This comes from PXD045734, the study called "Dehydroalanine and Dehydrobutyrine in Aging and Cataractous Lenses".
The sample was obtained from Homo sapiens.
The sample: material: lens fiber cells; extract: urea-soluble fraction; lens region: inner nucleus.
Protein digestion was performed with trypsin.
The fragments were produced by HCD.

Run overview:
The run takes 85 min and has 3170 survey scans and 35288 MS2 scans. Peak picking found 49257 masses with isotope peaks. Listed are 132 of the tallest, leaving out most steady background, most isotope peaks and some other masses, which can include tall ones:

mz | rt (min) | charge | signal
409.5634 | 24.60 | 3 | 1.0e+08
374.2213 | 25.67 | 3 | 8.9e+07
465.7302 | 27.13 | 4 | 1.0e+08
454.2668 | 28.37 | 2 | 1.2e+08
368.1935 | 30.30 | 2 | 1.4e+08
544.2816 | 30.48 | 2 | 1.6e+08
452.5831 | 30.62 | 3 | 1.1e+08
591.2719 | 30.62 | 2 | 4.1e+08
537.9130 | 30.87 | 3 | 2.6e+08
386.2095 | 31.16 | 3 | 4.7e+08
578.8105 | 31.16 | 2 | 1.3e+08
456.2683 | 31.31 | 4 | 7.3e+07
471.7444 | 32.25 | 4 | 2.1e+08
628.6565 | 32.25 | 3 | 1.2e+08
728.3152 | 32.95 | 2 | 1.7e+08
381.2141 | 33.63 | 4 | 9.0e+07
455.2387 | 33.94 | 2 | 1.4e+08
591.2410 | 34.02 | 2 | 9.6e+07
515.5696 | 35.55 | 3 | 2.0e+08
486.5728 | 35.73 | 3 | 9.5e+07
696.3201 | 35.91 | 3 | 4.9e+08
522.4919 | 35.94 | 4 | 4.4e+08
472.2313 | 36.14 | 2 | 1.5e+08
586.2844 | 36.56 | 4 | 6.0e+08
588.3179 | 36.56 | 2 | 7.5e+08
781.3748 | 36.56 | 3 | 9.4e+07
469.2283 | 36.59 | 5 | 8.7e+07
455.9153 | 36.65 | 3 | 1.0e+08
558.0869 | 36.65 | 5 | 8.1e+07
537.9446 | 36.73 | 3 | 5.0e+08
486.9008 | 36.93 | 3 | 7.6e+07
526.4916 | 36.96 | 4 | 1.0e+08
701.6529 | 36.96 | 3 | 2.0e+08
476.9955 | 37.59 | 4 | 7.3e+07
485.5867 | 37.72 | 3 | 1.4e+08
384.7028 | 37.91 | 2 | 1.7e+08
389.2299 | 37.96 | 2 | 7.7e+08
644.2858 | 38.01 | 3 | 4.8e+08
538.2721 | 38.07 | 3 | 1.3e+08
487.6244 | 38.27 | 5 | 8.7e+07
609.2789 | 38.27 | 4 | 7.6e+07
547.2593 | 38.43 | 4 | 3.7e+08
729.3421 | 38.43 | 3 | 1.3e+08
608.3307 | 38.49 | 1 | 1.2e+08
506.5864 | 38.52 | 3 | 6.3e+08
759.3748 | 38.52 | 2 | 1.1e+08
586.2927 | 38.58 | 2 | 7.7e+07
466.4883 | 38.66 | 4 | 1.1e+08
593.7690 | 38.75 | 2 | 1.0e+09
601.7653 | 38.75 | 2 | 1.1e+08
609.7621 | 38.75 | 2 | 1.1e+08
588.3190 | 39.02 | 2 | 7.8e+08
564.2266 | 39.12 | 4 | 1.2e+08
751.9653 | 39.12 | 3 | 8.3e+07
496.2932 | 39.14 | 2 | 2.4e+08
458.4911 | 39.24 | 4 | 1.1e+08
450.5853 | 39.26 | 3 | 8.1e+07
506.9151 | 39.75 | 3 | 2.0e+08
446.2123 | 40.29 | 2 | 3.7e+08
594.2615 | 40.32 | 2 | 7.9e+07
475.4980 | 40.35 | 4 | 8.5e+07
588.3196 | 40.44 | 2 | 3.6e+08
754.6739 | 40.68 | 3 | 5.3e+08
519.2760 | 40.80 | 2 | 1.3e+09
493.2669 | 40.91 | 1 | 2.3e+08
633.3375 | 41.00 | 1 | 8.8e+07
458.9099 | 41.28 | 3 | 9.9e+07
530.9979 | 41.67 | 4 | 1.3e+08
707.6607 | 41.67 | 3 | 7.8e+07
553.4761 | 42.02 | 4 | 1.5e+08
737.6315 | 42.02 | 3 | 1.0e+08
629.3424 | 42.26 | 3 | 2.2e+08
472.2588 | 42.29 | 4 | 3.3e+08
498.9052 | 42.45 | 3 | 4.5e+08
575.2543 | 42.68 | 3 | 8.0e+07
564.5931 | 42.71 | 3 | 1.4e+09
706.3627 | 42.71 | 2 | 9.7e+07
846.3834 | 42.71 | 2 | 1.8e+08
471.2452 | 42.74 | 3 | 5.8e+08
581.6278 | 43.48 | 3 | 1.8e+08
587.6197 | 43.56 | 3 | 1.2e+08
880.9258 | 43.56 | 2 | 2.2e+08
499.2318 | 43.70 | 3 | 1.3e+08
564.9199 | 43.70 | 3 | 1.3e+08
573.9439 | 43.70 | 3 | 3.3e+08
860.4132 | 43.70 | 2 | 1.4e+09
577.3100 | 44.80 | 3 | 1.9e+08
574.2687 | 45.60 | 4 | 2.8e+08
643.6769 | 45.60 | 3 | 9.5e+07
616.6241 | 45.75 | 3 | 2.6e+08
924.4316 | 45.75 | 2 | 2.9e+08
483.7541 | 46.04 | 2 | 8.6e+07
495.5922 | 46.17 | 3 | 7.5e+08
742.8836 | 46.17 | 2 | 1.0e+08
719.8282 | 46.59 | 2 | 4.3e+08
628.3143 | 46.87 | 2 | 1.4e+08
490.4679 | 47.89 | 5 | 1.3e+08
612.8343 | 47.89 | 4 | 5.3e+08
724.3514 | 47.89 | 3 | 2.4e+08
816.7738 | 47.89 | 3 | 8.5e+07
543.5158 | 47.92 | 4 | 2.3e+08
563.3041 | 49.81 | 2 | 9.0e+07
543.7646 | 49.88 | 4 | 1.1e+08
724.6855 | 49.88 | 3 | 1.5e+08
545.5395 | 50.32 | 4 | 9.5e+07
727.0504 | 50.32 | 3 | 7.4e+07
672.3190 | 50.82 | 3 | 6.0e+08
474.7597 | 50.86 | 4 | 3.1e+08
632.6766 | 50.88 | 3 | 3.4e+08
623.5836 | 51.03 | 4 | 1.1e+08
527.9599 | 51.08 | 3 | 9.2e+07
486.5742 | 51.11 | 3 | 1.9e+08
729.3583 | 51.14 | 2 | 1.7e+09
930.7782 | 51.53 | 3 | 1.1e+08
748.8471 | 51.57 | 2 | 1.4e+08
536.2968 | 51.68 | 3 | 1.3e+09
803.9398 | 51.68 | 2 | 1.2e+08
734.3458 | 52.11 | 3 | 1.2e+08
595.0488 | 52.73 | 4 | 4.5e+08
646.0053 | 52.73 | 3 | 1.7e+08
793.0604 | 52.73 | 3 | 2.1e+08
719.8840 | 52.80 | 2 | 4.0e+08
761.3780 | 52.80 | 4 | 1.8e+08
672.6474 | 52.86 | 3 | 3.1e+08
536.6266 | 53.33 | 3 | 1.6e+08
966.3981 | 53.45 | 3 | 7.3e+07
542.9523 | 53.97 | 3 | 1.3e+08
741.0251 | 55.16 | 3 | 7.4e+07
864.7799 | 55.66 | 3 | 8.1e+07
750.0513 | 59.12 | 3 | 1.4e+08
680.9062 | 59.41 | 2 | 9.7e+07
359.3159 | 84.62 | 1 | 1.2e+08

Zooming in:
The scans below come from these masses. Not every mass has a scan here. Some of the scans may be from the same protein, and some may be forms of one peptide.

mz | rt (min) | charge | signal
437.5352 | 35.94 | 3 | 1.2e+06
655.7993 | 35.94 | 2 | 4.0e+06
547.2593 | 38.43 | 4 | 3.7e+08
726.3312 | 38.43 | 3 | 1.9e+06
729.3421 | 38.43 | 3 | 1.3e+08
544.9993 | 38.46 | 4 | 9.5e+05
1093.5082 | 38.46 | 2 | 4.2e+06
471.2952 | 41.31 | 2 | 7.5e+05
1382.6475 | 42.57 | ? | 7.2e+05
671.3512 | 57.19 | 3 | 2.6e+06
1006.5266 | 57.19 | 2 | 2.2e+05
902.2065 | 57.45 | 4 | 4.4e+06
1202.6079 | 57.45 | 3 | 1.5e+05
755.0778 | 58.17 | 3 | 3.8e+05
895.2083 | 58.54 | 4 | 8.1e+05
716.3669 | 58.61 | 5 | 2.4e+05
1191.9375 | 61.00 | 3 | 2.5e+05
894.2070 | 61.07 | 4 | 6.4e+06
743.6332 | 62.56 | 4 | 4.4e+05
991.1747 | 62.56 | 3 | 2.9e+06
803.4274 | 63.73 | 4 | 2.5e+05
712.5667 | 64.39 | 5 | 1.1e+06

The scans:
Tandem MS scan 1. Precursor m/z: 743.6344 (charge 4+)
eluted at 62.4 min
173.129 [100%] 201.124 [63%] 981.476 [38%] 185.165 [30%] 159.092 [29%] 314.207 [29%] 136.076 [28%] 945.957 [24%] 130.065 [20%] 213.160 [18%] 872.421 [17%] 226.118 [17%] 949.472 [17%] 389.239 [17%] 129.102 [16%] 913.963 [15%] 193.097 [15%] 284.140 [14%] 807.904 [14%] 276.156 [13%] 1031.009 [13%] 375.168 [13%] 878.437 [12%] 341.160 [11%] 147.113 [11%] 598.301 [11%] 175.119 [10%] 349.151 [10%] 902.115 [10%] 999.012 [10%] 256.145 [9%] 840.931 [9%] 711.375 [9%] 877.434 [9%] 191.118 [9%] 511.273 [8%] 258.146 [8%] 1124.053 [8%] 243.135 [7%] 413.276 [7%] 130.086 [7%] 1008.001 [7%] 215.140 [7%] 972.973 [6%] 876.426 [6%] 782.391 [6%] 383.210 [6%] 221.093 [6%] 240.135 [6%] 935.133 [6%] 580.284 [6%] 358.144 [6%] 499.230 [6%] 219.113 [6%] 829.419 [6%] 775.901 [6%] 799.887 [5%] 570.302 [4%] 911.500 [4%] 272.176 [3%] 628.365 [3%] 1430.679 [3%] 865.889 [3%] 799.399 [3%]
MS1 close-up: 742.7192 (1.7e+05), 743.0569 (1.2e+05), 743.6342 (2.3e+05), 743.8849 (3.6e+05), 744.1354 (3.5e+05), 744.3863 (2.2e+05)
Explained peaks:
y1-H2O	129.102
y1-NH3	130.086
y1	147.113
imm W	159.092
a2	173.129
internal-IV-CO	185.165
internal-AF-CO	191.118
b2	201.124
internal-IV	213.160
internal-LE-CO	215.140
internal-AF	219.113
internal-AGP	226.118
internal-LE	243.135
internal-PW-CO	256.145
y2-H2O	258.146
y2	276.156
internal-PW	284.140
b3	314.207
internal-GPW	341.160
internal-SNF	349.151
internal-PWV	383.210
y3	389.239
b4	413.276
b7	628.365
y13-CH4SO++	775.901
y13++	807.904
y14++	872.421
b9	911.500
y15-CH4SO++	913.963
y15++	945.957
y16-CH4SO++	949.472
y16++	981.476
y17-CH4SO++	999.012
y17++	1031.009
y18++	1124.053
Possible sequences:
  SIIVSAGPWVAFEQSNFRGEM[+15.9949]FILEK, very high, 99%

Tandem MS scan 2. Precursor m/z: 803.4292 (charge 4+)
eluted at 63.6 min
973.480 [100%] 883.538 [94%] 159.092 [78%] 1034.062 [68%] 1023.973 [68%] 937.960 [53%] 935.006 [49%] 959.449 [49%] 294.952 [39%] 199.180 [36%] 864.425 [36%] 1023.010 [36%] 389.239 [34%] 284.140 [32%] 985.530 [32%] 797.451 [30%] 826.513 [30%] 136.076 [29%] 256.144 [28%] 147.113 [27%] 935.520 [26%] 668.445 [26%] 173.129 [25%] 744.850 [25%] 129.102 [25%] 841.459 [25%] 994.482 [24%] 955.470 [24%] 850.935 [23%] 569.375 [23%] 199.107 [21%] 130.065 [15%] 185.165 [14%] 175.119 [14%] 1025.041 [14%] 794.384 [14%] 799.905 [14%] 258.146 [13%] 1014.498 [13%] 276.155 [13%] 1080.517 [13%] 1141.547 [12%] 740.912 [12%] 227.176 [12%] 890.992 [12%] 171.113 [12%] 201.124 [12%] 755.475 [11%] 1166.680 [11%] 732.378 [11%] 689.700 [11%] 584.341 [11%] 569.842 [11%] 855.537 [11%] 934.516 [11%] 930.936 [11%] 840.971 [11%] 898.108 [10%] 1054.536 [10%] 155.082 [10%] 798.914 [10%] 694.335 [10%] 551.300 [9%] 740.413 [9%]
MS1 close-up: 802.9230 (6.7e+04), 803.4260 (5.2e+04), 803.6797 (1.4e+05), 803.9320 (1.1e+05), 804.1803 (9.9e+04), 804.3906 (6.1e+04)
Relative to scan 1, the neutral mass is about 239.18 Da heavier. Recurring here: scan 1's y1, y2 and y3.
Explained peaks:
y1-H2O	129.102
y1	147.113
imm W	159.092
y2-H2O	258.146
y2	276.155
y3	389.239
b5	569.375
b6	668.445
b7	755.475
p-H2O++++	798.914
y13++	799.905
b8	826.513
a9	855.537
y14++	864.425
b9	883.538
y15++	937.960
y16++	973.480
y17-NH3++	1014.498
y17++	1023.010
b11	1166.680
Possible sequences:
  VRSIIVSAGPWVAFEQSNFRGEMFILEK, high, 90%

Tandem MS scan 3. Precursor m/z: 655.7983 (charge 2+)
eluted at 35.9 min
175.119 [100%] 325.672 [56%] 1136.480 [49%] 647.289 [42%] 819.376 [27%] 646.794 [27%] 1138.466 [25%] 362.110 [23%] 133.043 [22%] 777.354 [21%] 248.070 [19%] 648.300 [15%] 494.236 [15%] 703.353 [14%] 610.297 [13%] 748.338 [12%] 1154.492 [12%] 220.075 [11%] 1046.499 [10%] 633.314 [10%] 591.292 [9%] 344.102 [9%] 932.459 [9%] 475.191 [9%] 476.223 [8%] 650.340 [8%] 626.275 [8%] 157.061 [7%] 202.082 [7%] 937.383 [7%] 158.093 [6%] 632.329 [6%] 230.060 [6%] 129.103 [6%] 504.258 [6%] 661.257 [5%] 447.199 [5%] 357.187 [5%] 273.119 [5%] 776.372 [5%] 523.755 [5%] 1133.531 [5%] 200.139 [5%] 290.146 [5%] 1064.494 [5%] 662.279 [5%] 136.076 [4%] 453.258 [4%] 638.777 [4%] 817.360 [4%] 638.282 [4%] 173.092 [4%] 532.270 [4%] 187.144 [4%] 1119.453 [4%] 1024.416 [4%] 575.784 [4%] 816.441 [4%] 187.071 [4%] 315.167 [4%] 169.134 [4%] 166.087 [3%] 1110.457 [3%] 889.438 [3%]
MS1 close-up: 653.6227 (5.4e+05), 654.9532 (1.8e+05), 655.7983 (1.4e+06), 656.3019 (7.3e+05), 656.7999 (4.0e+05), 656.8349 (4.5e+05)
Explained peaks:
a1	133.043
y1-NH3	158.093
y1	175.119
internal-AD	187.071
internal-SN	202.082
a2	220.075
b2-H2O	230.060
b2	248.070
y2-NH3	273.119
y2	290.146
internal-SNL	315.167
y5++	325.672
b3-H2O	344.102
b3	362.110
y4-H2O	476.223
y4	494.236
y9-NH3++	523.755
y9++	532.270
y10++	575.784
y5-H2O	632.329
y5-NH3	633.314
p-H2O++	646.794
p-NH3++	647.289
y5	650.340
b6	661.257
y6-NH3	748.338
b7	817.360
y7-NH3	819.376
y8-NH3	932.459
y9-NH3	1046.499
b10-NH3	1119.453
y10-NH3	1133.531
b10	1136.480
Possible sequences:
  C[+57.0215]SNLADRGFDR, very high, 99%

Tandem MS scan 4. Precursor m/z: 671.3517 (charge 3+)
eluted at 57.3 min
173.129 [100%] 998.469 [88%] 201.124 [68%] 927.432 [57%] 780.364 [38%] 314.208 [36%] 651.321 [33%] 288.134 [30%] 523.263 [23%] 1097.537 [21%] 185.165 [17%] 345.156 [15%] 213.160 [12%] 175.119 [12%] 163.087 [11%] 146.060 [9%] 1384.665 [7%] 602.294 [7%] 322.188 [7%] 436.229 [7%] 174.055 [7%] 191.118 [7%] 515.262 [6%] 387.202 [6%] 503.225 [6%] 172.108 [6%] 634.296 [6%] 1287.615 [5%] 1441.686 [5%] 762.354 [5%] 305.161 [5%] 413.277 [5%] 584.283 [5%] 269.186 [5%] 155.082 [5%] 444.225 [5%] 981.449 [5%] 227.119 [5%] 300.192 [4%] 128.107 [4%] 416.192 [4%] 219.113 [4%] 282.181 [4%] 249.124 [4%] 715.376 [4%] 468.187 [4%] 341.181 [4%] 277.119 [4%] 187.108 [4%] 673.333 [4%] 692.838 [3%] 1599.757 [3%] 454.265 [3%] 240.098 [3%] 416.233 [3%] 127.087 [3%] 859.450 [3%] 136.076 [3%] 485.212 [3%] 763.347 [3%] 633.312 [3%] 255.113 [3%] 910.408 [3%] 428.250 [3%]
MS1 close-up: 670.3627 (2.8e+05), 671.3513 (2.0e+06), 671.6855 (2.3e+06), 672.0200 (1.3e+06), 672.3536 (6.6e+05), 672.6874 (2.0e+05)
Relative to scan 1, this peptide measures about 959.48 Da lighter. The peaks in common include that scan's b2, b3 and b4.
Explained peaks:
internal-GP-CO	127.087
internal-GP	155.082
a2	173.129
y1	175.119
internal-IV-CO	185.165
internal-VS	187.108
internal-AF-CO	191.118
b2	201.124
internal-IV	213.160
internal-AF	219.113
internal-FE-CO	249.124
internal-FE	277.119
internal-IVS-H2O	282.181
internal-PW[+3.9949]	288.134
internal-IVS	300.192
y2-NH3	305.161
b3	314.208
y2	322.188
internal-GPW[+3.9949]	345.156
internal-PW[+3.9949]V	387.202
b4	413.277
internal-AGPW[+3.9949]	416.192
y3	436.229
internal-GPW[+3.9949]V	444.225
y4	523.263
y5-H2O	633.312
y5-NH3	634.296
y5	651.321
y11++	692.838
y6-H2O	762.354
y6	780.364
y7-NH3	910.408
y7	927.432
y8-NH3	981.449
y8	998.469
y9	1097.537
y10	1287.615
y11	1384.665
y12	1441.686
y14	1599.757
Possible sequences:
  SIIVSAGPW[+3.9949]VAFEQSNFR, high, 90%

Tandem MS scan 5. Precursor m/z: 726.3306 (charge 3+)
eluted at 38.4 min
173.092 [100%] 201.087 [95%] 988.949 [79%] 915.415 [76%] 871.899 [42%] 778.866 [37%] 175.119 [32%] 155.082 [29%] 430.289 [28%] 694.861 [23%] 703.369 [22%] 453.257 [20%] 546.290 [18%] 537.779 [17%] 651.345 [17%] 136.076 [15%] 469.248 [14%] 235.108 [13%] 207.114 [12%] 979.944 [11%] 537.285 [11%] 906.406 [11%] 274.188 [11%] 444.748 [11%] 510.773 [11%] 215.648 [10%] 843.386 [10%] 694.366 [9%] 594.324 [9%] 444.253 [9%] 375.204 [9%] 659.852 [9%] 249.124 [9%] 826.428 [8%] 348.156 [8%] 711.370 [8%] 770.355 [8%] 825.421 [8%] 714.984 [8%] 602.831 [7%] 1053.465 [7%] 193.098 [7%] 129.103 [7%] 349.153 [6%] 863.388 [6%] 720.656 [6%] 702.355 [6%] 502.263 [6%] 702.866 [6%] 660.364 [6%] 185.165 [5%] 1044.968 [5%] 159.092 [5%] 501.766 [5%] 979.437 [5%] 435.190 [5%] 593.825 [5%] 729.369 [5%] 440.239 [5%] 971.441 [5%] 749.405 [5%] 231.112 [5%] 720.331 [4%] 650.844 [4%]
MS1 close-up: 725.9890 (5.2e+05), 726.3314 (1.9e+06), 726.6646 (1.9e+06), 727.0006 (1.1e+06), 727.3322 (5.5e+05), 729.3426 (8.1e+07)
Explained peaks:
a2	173.092
y1	175.119
b2	201.087
internal-FS-CO	207.114
y3++	215.648
internal-FS	235.108
y2	274.188
b3	348.156
y6++	375.204
y3	430.289
b4	435.190
y7-H2O++	444.253
y7-NH3++	444.748
y7++	453.257
y8-H2O++	501.766
y8-H2O++ M+1	502.263
y8++	510.773
y9-H2O++	537.285
y9-NH3++	537.779
y9++	546.290
y10-H2O++	593.825
y10-NH3++	594.324
y10++	602.831
y11-H2O++	650.844
y11-NH3++	651.345
y11++	659.852
y12-H2O++	694.366
y12-NH3++	694.861
y12++	703.369
p-H2O+++	720.331
p-NH3+++	720.656
y6	749.405
y13-NH3++	770.355
y13++	778.866
y14++	843.386
y15-NH3++	863.388
y15++	871.899
y16-H2O++	906.406
y16++	915.415
y17-H2O++	979.944
y17++	988.949
y18++	1053.465
Possible sequences:
  AEFSGEC[+47.9847]SNLADRGFDRVR, high, 90%

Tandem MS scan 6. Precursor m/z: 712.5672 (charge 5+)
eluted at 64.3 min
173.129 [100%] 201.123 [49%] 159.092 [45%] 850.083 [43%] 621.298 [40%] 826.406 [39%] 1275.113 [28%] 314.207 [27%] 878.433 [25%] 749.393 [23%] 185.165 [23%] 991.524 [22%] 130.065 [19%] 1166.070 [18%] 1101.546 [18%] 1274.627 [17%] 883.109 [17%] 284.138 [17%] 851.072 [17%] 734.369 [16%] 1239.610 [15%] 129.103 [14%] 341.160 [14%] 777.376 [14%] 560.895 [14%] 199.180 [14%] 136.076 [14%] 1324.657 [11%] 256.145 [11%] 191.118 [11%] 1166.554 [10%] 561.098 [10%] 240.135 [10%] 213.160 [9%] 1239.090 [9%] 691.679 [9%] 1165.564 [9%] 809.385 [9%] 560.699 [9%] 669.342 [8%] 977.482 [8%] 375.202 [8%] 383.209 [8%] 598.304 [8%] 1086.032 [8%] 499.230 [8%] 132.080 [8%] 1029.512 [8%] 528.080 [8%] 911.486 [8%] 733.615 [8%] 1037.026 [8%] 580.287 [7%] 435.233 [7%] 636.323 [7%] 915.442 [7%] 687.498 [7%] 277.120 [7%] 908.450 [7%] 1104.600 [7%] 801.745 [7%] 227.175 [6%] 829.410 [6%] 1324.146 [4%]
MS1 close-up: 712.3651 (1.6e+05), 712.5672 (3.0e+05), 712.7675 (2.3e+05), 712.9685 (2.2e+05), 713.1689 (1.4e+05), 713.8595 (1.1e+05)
Explained peaks:
imm Y	136.076
imm W	159.092
a2	173.129
internal-IV-CO	185.165
internal-II-CO	199.180
b2	201.123
internal-IV	213.160
internal-II	227.175
internal-PW-CO	256.145
internal-FE	277.120
internal-PW	284.138
b3	314.207
internal-GPW	341.160
y6++	375.202
internal-PWV	383.209
y3	435.233
y5	621.298
y17+++	691.679
y18+++	734.369
y6	749.393
y19+++	777.376
y20+++	826.406
y21+++	850.083
y7	878.433
y22+++	883.109
b9	911.486
y24+++	977.482
y8	991.524
y17++	1037.026
y9	1104.600
y19++	1165.564
y19++ M+1	1166.070
y20++	1239.090
y21++	1274.627
b23-H2O++	1275.113
y22++	1324.146
y22++ M+1	1324.657
Possible sequences:
  SIIVSAGPWVAFEQSNFRGEMFILEKGEYPR picked at isotope +1, moderate, 80%
  SIIVSAGPWVAFEQ[+0.9840]SNFRGEMFILEKGEYPR, very low, 5%

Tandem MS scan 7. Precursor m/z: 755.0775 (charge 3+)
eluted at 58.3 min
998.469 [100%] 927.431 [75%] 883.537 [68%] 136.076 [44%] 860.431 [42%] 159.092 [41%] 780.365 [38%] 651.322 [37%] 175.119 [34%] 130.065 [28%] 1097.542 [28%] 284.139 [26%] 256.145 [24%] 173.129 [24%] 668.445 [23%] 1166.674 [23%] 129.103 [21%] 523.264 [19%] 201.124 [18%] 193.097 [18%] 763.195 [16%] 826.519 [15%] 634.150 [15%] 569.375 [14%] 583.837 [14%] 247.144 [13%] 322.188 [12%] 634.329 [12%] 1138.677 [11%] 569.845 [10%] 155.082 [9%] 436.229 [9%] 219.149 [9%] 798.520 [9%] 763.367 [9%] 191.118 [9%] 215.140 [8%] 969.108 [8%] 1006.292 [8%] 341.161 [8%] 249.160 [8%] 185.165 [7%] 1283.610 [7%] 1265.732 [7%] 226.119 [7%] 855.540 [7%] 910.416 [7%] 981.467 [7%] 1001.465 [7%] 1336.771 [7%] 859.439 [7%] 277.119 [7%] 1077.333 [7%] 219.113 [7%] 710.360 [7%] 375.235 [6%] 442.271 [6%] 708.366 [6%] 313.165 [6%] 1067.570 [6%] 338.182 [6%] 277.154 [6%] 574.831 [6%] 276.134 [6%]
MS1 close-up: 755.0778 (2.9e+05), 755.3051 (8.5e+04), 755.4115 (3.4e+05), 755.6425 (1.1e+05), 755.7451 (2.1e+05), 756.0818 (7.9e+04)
Relative to scan 2, this peptide measures about 947.48 Da lighter. Shared peaks include that scan's b5, b6, b8, b9 and b11.
Explained peaks:
internal-GP	155.082
imm W	159.092
internal-SI-CO	173.129
y1	175.119
internal-AF-CO	191.118
internal-SI	201.124
internal-AF	219.113
internal-AGP	226.119
internal-PW-CO	256.145
internal-FE	277.119
internal-PW	284.139
y2	322.188
internal-GPW	341.161
y3	436.229
b9++	442.271
y4	523.264
b5	569.375
b11-H2O++	574.831
b11++	583.837
y5	651.322
b6	668.445
y6	780.365
a8	798.520
b8	826.519
a9	855.540
b9	883.537
y7-NH3	910.416
y7	927.431
y8	998.469
y9	1097.542
a11	1138.677
b11	1166.674
b12	1265.732
y10	1283.610
b13	1336.771
Possible sequences:
  VRSIIVSAGPWVAFEQSNFR, very high, 99%

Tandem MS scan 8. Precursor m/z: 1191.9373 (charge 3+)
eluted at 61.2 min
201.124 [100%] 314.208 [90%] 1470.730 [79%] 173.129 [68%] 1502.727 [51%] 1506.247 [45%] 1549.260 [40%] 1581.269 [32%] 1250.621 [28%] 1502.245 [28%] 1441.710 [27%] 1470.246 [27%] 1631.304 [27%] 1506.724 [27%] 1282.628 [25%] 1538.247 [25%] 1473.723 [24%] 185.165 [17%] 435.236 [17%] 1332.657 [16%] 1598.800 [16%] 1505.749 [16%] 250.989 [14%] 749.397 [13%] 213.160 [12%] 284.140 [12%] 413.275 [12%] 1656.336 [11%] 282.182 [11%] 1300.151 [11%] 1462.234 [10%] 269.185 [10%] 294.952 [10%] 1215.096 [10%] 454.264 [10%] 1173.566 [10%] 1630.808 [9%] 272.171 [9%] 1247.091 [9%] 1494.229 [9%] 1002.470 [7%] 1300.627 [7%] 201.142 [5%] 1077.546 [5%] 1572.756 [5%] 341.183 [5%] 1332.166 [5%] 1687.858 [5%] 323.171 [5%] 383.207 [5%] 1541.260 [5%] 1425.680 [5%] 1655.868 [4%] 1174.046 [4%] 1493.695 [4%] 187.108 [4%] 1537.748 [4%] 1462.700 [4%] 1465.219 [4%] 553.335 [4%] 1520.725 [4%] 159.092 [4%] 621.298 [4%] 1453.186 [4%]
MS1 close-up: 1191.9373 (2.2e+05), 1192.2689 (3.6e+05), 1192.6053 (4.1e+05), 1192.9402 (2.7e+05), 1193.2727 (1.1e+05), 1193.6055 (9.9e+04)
Relative to scan 1, the neutral mass is about 602.28 Da heavier. Shared peaks include that scan's b2, b3 and b4. Moved by the same mass, divided by the ion's charge: that scan's y1 to 749.397 (y6 here), y14++ to 1173.566 (y19++ here), y15++ to 1247.091 (y20++ here), y16++ to 1282.628 (y21++ here), y17++ to 1332.166 (y22++ here).
Explained peaks:
imm W	159.092
a2	173.129
internal-IV-CO	185.165
internal-VS	187.108
b2	201.124
internal-IV	213.160
y2	272.171
internal-PW	284.140
b3	314.208
internal-PWV	383.207
b4	413.275
y3	435.236
b6-H2O	553.335
y5	621.298
y6	749.397
y19++	1173.566
y20-CH4SO++	1215.096
y20++	1247.091
y21-CH4SO++	1250.621
y21++	1282.628
y22-CH4SO++	1300.151
y22++	1332.166
y24-CH4SO++	1441.710
y24-NH3++	1465.219
y24++	1473.723
y25-NH3++	1493.695
y25++	1502.245
b27++	1505.749
b27++ M+1	1506.247
y26++	1537.748
y27-CH4SO++	1549.260
y27-NH3++	1572.756
y27++	1581.269
y28-CH4SO++	1598.800
y28++	1630.808
y28++ M+1	1631.304
Possible sequences:
  SIIVSAGPWVAFEQSNFRGEM[+15.9949]FILEKGEYPR, very high, 99%

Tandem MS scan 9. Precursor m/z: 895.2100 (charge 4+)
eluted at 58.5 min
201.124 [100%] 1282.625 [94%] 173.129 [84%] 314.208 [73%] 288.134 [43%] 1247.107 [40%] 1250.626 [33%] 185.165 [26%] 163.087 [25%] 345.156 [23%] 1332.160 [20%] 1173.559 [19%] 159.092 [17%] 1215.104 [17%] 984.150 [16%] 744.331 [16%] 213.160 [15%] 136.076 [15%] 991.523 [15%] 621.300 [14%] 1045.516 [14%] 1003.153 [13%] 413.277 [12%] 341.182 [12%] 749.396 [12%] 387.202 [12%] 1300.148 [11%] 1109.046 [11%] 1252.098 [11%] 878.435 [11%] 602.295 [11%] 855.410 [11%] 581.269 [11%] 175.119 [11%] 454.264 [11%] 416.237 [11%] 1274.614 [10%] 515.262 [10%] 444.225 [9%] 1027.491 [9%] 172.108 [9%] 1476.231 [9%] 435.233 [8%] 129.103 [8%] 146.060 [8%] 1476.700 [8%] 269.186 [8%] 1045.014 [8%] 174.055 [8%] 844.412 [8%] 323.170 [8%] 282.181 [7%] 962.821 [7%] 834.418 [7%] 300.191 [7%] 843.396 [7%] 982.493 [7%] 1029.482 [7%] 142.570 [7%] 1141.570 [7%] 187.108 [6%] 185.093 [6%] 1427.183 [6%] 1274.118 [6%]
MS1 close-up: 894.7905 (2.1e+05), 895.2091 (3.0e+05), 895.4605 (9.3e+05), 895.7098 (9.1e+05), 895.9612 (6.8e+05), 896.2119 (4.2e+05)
Against scan 8, this peptide measures about 4.02 Da heavier. The peaks in common include scan 8's b4, y3, y5, y6, y19++, y20++, y21++ and y22++.
Explained peaks:
imm Y	136.076
imm W	159.092
a2	173.129
y1	175.119
internal-IV-CO	185.165
internal-VS	187.108
b2	201.124
internal-IV	213.160
internal-IVS-H2O	282.181
internal-PW[+3.9949]	288.134
internal-IVS	300.191
b3	314.208
internal-GPW[+3.9949]	345.156
internal-PW[+3.9949]V	387.202
b4	413.277
y3	435.233
internal-GPW[+3.9949]V	444.225
y5	621.300
y6	749.396
y21+++	855.410
y7	878.435
y24+++	984.150
y8	991.523
y25+++	1003.153
y17++	1045.014
y17++ M+1	1045.516
y18++	1109.046
y19-CH4SO++	1141.570
y19++	1173.559
y20-CH4SO++	1215.104
y20++	1247.107
y21-CH4SO++	1250.626
y21-NH3++	1274.118
y21-NH3++ M+1	1274.614
y21++	1282.625
y22-CH4SO++	1300.148
y22++	1332.160
y23++	1427.183
Possible sequences:
  SIIVSAGPW[+3.9949]VAFEQSNFRGEM[+15.9949]FILEKGEYPR, high, 85%

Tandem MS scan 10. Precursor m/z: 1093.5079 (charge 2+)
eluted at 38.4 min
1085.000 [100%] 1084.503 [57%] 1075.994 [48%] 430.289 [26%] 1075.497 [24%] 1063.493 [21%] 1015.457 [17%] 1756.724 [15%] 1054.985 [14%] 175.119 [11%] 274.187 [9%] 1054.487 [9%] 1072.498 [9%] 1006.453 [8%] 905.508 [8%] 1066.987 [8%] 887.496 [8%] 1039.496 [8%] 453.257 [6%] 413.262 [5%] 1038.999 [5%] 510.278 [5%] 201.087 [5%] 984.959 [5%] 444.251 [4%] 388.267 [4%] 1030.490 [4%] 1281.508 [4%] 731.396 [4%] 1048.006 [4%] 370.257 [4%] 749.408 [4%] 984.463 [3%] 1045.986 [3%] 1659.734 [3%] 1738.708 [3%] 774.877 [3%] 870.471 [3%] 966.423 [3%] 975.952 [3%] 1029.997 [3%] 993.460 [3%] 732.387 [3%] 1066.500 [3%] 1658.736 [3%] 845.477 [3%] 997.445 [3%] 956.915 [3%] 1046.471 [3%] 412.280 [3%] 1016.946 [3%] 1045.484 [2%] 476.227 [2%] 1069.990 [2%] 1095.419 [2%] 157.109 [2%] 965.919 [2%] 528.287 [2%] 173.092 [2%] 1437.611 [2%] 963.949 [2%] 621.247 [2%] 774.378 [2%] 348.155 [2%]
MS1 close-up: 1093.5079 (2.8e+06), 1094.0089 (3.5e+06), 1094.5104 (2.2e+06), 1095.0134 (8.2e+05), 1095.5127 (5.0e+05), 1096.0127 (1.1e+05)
Against scan 5, this peptide measures about 9.03 Da heavier. Shared peaks include that scan's b2, b3, y1, y2, y3 and y6. Shifted by that mass, divided by the ion's charge: scan 5's y17++ to 993.460.
Explained peaks:
y1-H2O	157.109
a2	173.092
y1	175.119
b2	201.087
y2	274.187
b3	348.155
y3-H2O	412.280
y3-NH3	413.262
y3	430.289
internal-DRGF	476.227
y4-NH3	528.287
b6	621.247
y6-H2O	731.396
y6-NH3	732.387
y6	749.408
y13-H2O++	774.378
y13-NH3++	774.877
y7-H2O	887.496
y7	905.508
b17++	956.915
y17-H2O++	984.463
y17-NH3++	984.959
y17++	993.460
b18-H2O++	997.445
b18++	1006.453
p-H2O++	1084.503
p-NH3++	1085.000
b12	1281.508
b13	1437.611
b16-H2O	1738.708
b16	1756.724
Possible sequences:
  AEFSGEC[+57.0215]SNLADRGFDRVR, high, 90%

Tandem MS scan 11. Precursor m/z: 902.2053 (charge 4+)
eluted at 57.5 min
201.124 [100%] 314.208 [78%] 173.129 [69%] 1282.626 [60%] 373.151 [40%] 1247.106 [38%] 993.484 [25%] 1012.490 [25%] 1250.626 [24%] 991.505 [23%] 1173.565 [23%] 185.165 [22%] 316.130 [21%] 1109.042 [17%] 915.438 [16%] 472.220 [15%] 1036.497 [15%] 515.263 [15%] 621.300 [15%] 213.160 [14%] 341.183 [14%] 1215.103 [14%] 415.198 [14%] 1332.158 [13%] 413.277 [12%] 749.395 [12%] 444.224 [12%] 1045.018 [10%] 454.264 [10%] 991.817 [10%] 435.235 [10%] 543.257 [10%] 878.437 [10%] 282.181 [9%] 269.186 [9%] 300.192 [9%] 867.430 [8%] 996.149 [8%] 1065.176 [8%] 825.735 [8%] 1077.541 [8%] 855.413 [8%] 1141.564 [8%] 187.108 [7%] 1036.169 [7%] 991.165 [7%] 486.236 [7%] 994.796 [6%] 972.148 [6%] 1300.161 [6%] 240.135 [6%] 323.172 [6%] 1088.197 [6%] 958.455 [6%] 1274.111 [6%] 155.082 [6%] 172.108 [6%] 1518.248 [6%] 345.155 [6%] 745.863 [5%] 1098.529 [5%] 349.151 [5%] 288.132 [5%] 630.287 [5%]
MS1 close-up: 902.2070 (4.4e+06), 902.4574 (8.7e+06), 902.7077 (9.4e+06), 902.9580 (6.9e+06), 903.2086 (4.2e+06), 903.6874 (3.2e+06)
Relative to scan 8, this peptide measures about 32.00 Da heavier. The peaks in common include that scan's b4, y3, y5, y6, y19++, y20++, y21++ and y22++.
Explained peaks:
internal-GP	155.082
a2	173.129
internal-IV-CO	185.165
internal-VS	187.108
b2	201.124
internal-IV	213.160
internal-IVS-H2O	282.181
internal-IVS	300.192
b3	314.208
internal-PW[+31.9898]	316.130
internal-SNF	349.151
internal-GPW[+31.9898]	373.151
b4	413.277
internal-PW[+31.9898]V	415.198
y3	435.235
internal-GPW[+31.9898]V	472.220
internal-PW[+31.9898]VA	486.236
y5	621.300
y6	749.395
y21+++	855.413
y7	878.437
y24+++	993.484
y25+++	1012.490
y26+++	1036.169
y17-NH3++	1036.497
y17++	1045.018
y27+++	1065.176
y18++	1109.042
y19-CH4SO++	1141.564
y19++	1173.565
y20-CH4SO++	1215.103
y20++	1247.106
y21-CH4SO++	1250.626
y21-NH3++	1274.111
y21++	1282.626
y22-CH4SO++	1300.161
y22++	1332.158
Possible sequences:
  SIIVSAGPW[+31.9898]VAFEQSNFRGEM[+15.9949]FILEKGEYPR, high, 85%

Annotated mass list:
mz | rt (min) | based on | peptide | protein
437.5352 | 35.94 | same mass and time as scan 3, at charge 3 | C[+57.0215]SNLADRGFDR | CRYBB1
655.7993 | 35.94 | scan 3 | C[+57.0215]SNLADRGFDR | CRYBB1
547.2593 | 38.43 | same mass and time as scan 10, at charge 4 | AEFSGEC[+57.0215]SNLADRGFDRVR | CRYBB1
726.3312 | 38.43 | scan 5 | AEFSGEC[+47.9847]SNLADRGFDRVR | CRYBB1
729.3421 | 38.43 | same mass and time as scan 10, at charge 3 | AEFSGEC[+57.0215]SNLADRGFDRVR | CRYBB1
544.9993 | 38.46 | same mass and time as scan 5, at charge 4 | AEFSGEC[+47.9847]SNLADRGFDRVR | CRYBB1
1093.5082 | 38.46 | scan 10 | AEFSGEC[+57.0215]SNLADRGFDRVR | CRYBB1
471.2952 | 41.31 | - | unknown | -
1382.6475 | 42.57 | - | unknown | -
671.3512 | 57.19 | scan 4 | SIIVSAGPW[+3.9949]VAFEQSNFR | CRYBB1
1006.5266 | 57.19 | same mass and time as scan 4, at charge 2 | SIIVSAGPW[+3.9949]VAFEQSNFR | CRYBB1
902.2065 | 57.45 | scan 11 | SIIVSAGPW[+31.9898]VAFEQSNFRGEM[+15.9949]FILEKGEYPR | CRYBB1
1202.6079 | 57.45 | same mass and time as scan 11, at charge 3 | SIIVSAGPW[+31.9898]VAFEQSNFRGEM[+15.9949]FILEKGEYPR | CRYBB1
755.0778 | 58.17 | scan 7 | VRSIIVSAGPWVAFEQSNFR | CRYBB1
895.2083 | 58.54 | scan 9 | SIIVSAGPW[+3.9949]VAFEQSNFRGEM[+15.9949]FILEKGEYPR | CRYBB1
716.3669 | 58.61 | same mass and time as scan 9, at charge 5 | SIIVSAGPW[+3.9949]VAFEQSNFRGEM[+15.9949]FILEKGEYPR | CRYBB1
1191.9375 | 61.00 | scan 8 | SIIVSAGPWVAFEQSNFRGEM[+15.9949]FILEKGEYPR | CRYBB1
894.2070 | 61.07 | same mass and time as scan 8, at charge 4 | SIIVSAGPWVAFEQSNFRGEM[+15.9949]FILEKGEYPR | CRYBB1
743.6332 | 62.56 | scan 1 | SIIVSAGPWVAFEQSNFRGEM[+15.9949]FILEK | CRYBB1
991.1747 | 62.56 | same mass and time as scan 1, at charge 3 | SIIVSAGPWVAFEQSNFRGEM[+15.9949]FILEK | CRYBB1
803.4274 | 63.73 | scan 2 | VRSIIVSAGPWVAFEQSNFRGEMFILEK | CRYBB1
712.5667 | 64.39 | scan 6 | SIIVSAGPWVAFEQSNFRGEMFILEKGEYPR picked at isotope +1 (uncertain) | CRYBB1

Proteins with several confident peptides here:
- Scans 1, 2, 3, 4, 5, 6, 7, 8, 9, 10 and 11: 7 peptides of Beta-crystallin B1 (CRYBB1, P53674). These scans cover residues 74-123 of its 252 residues.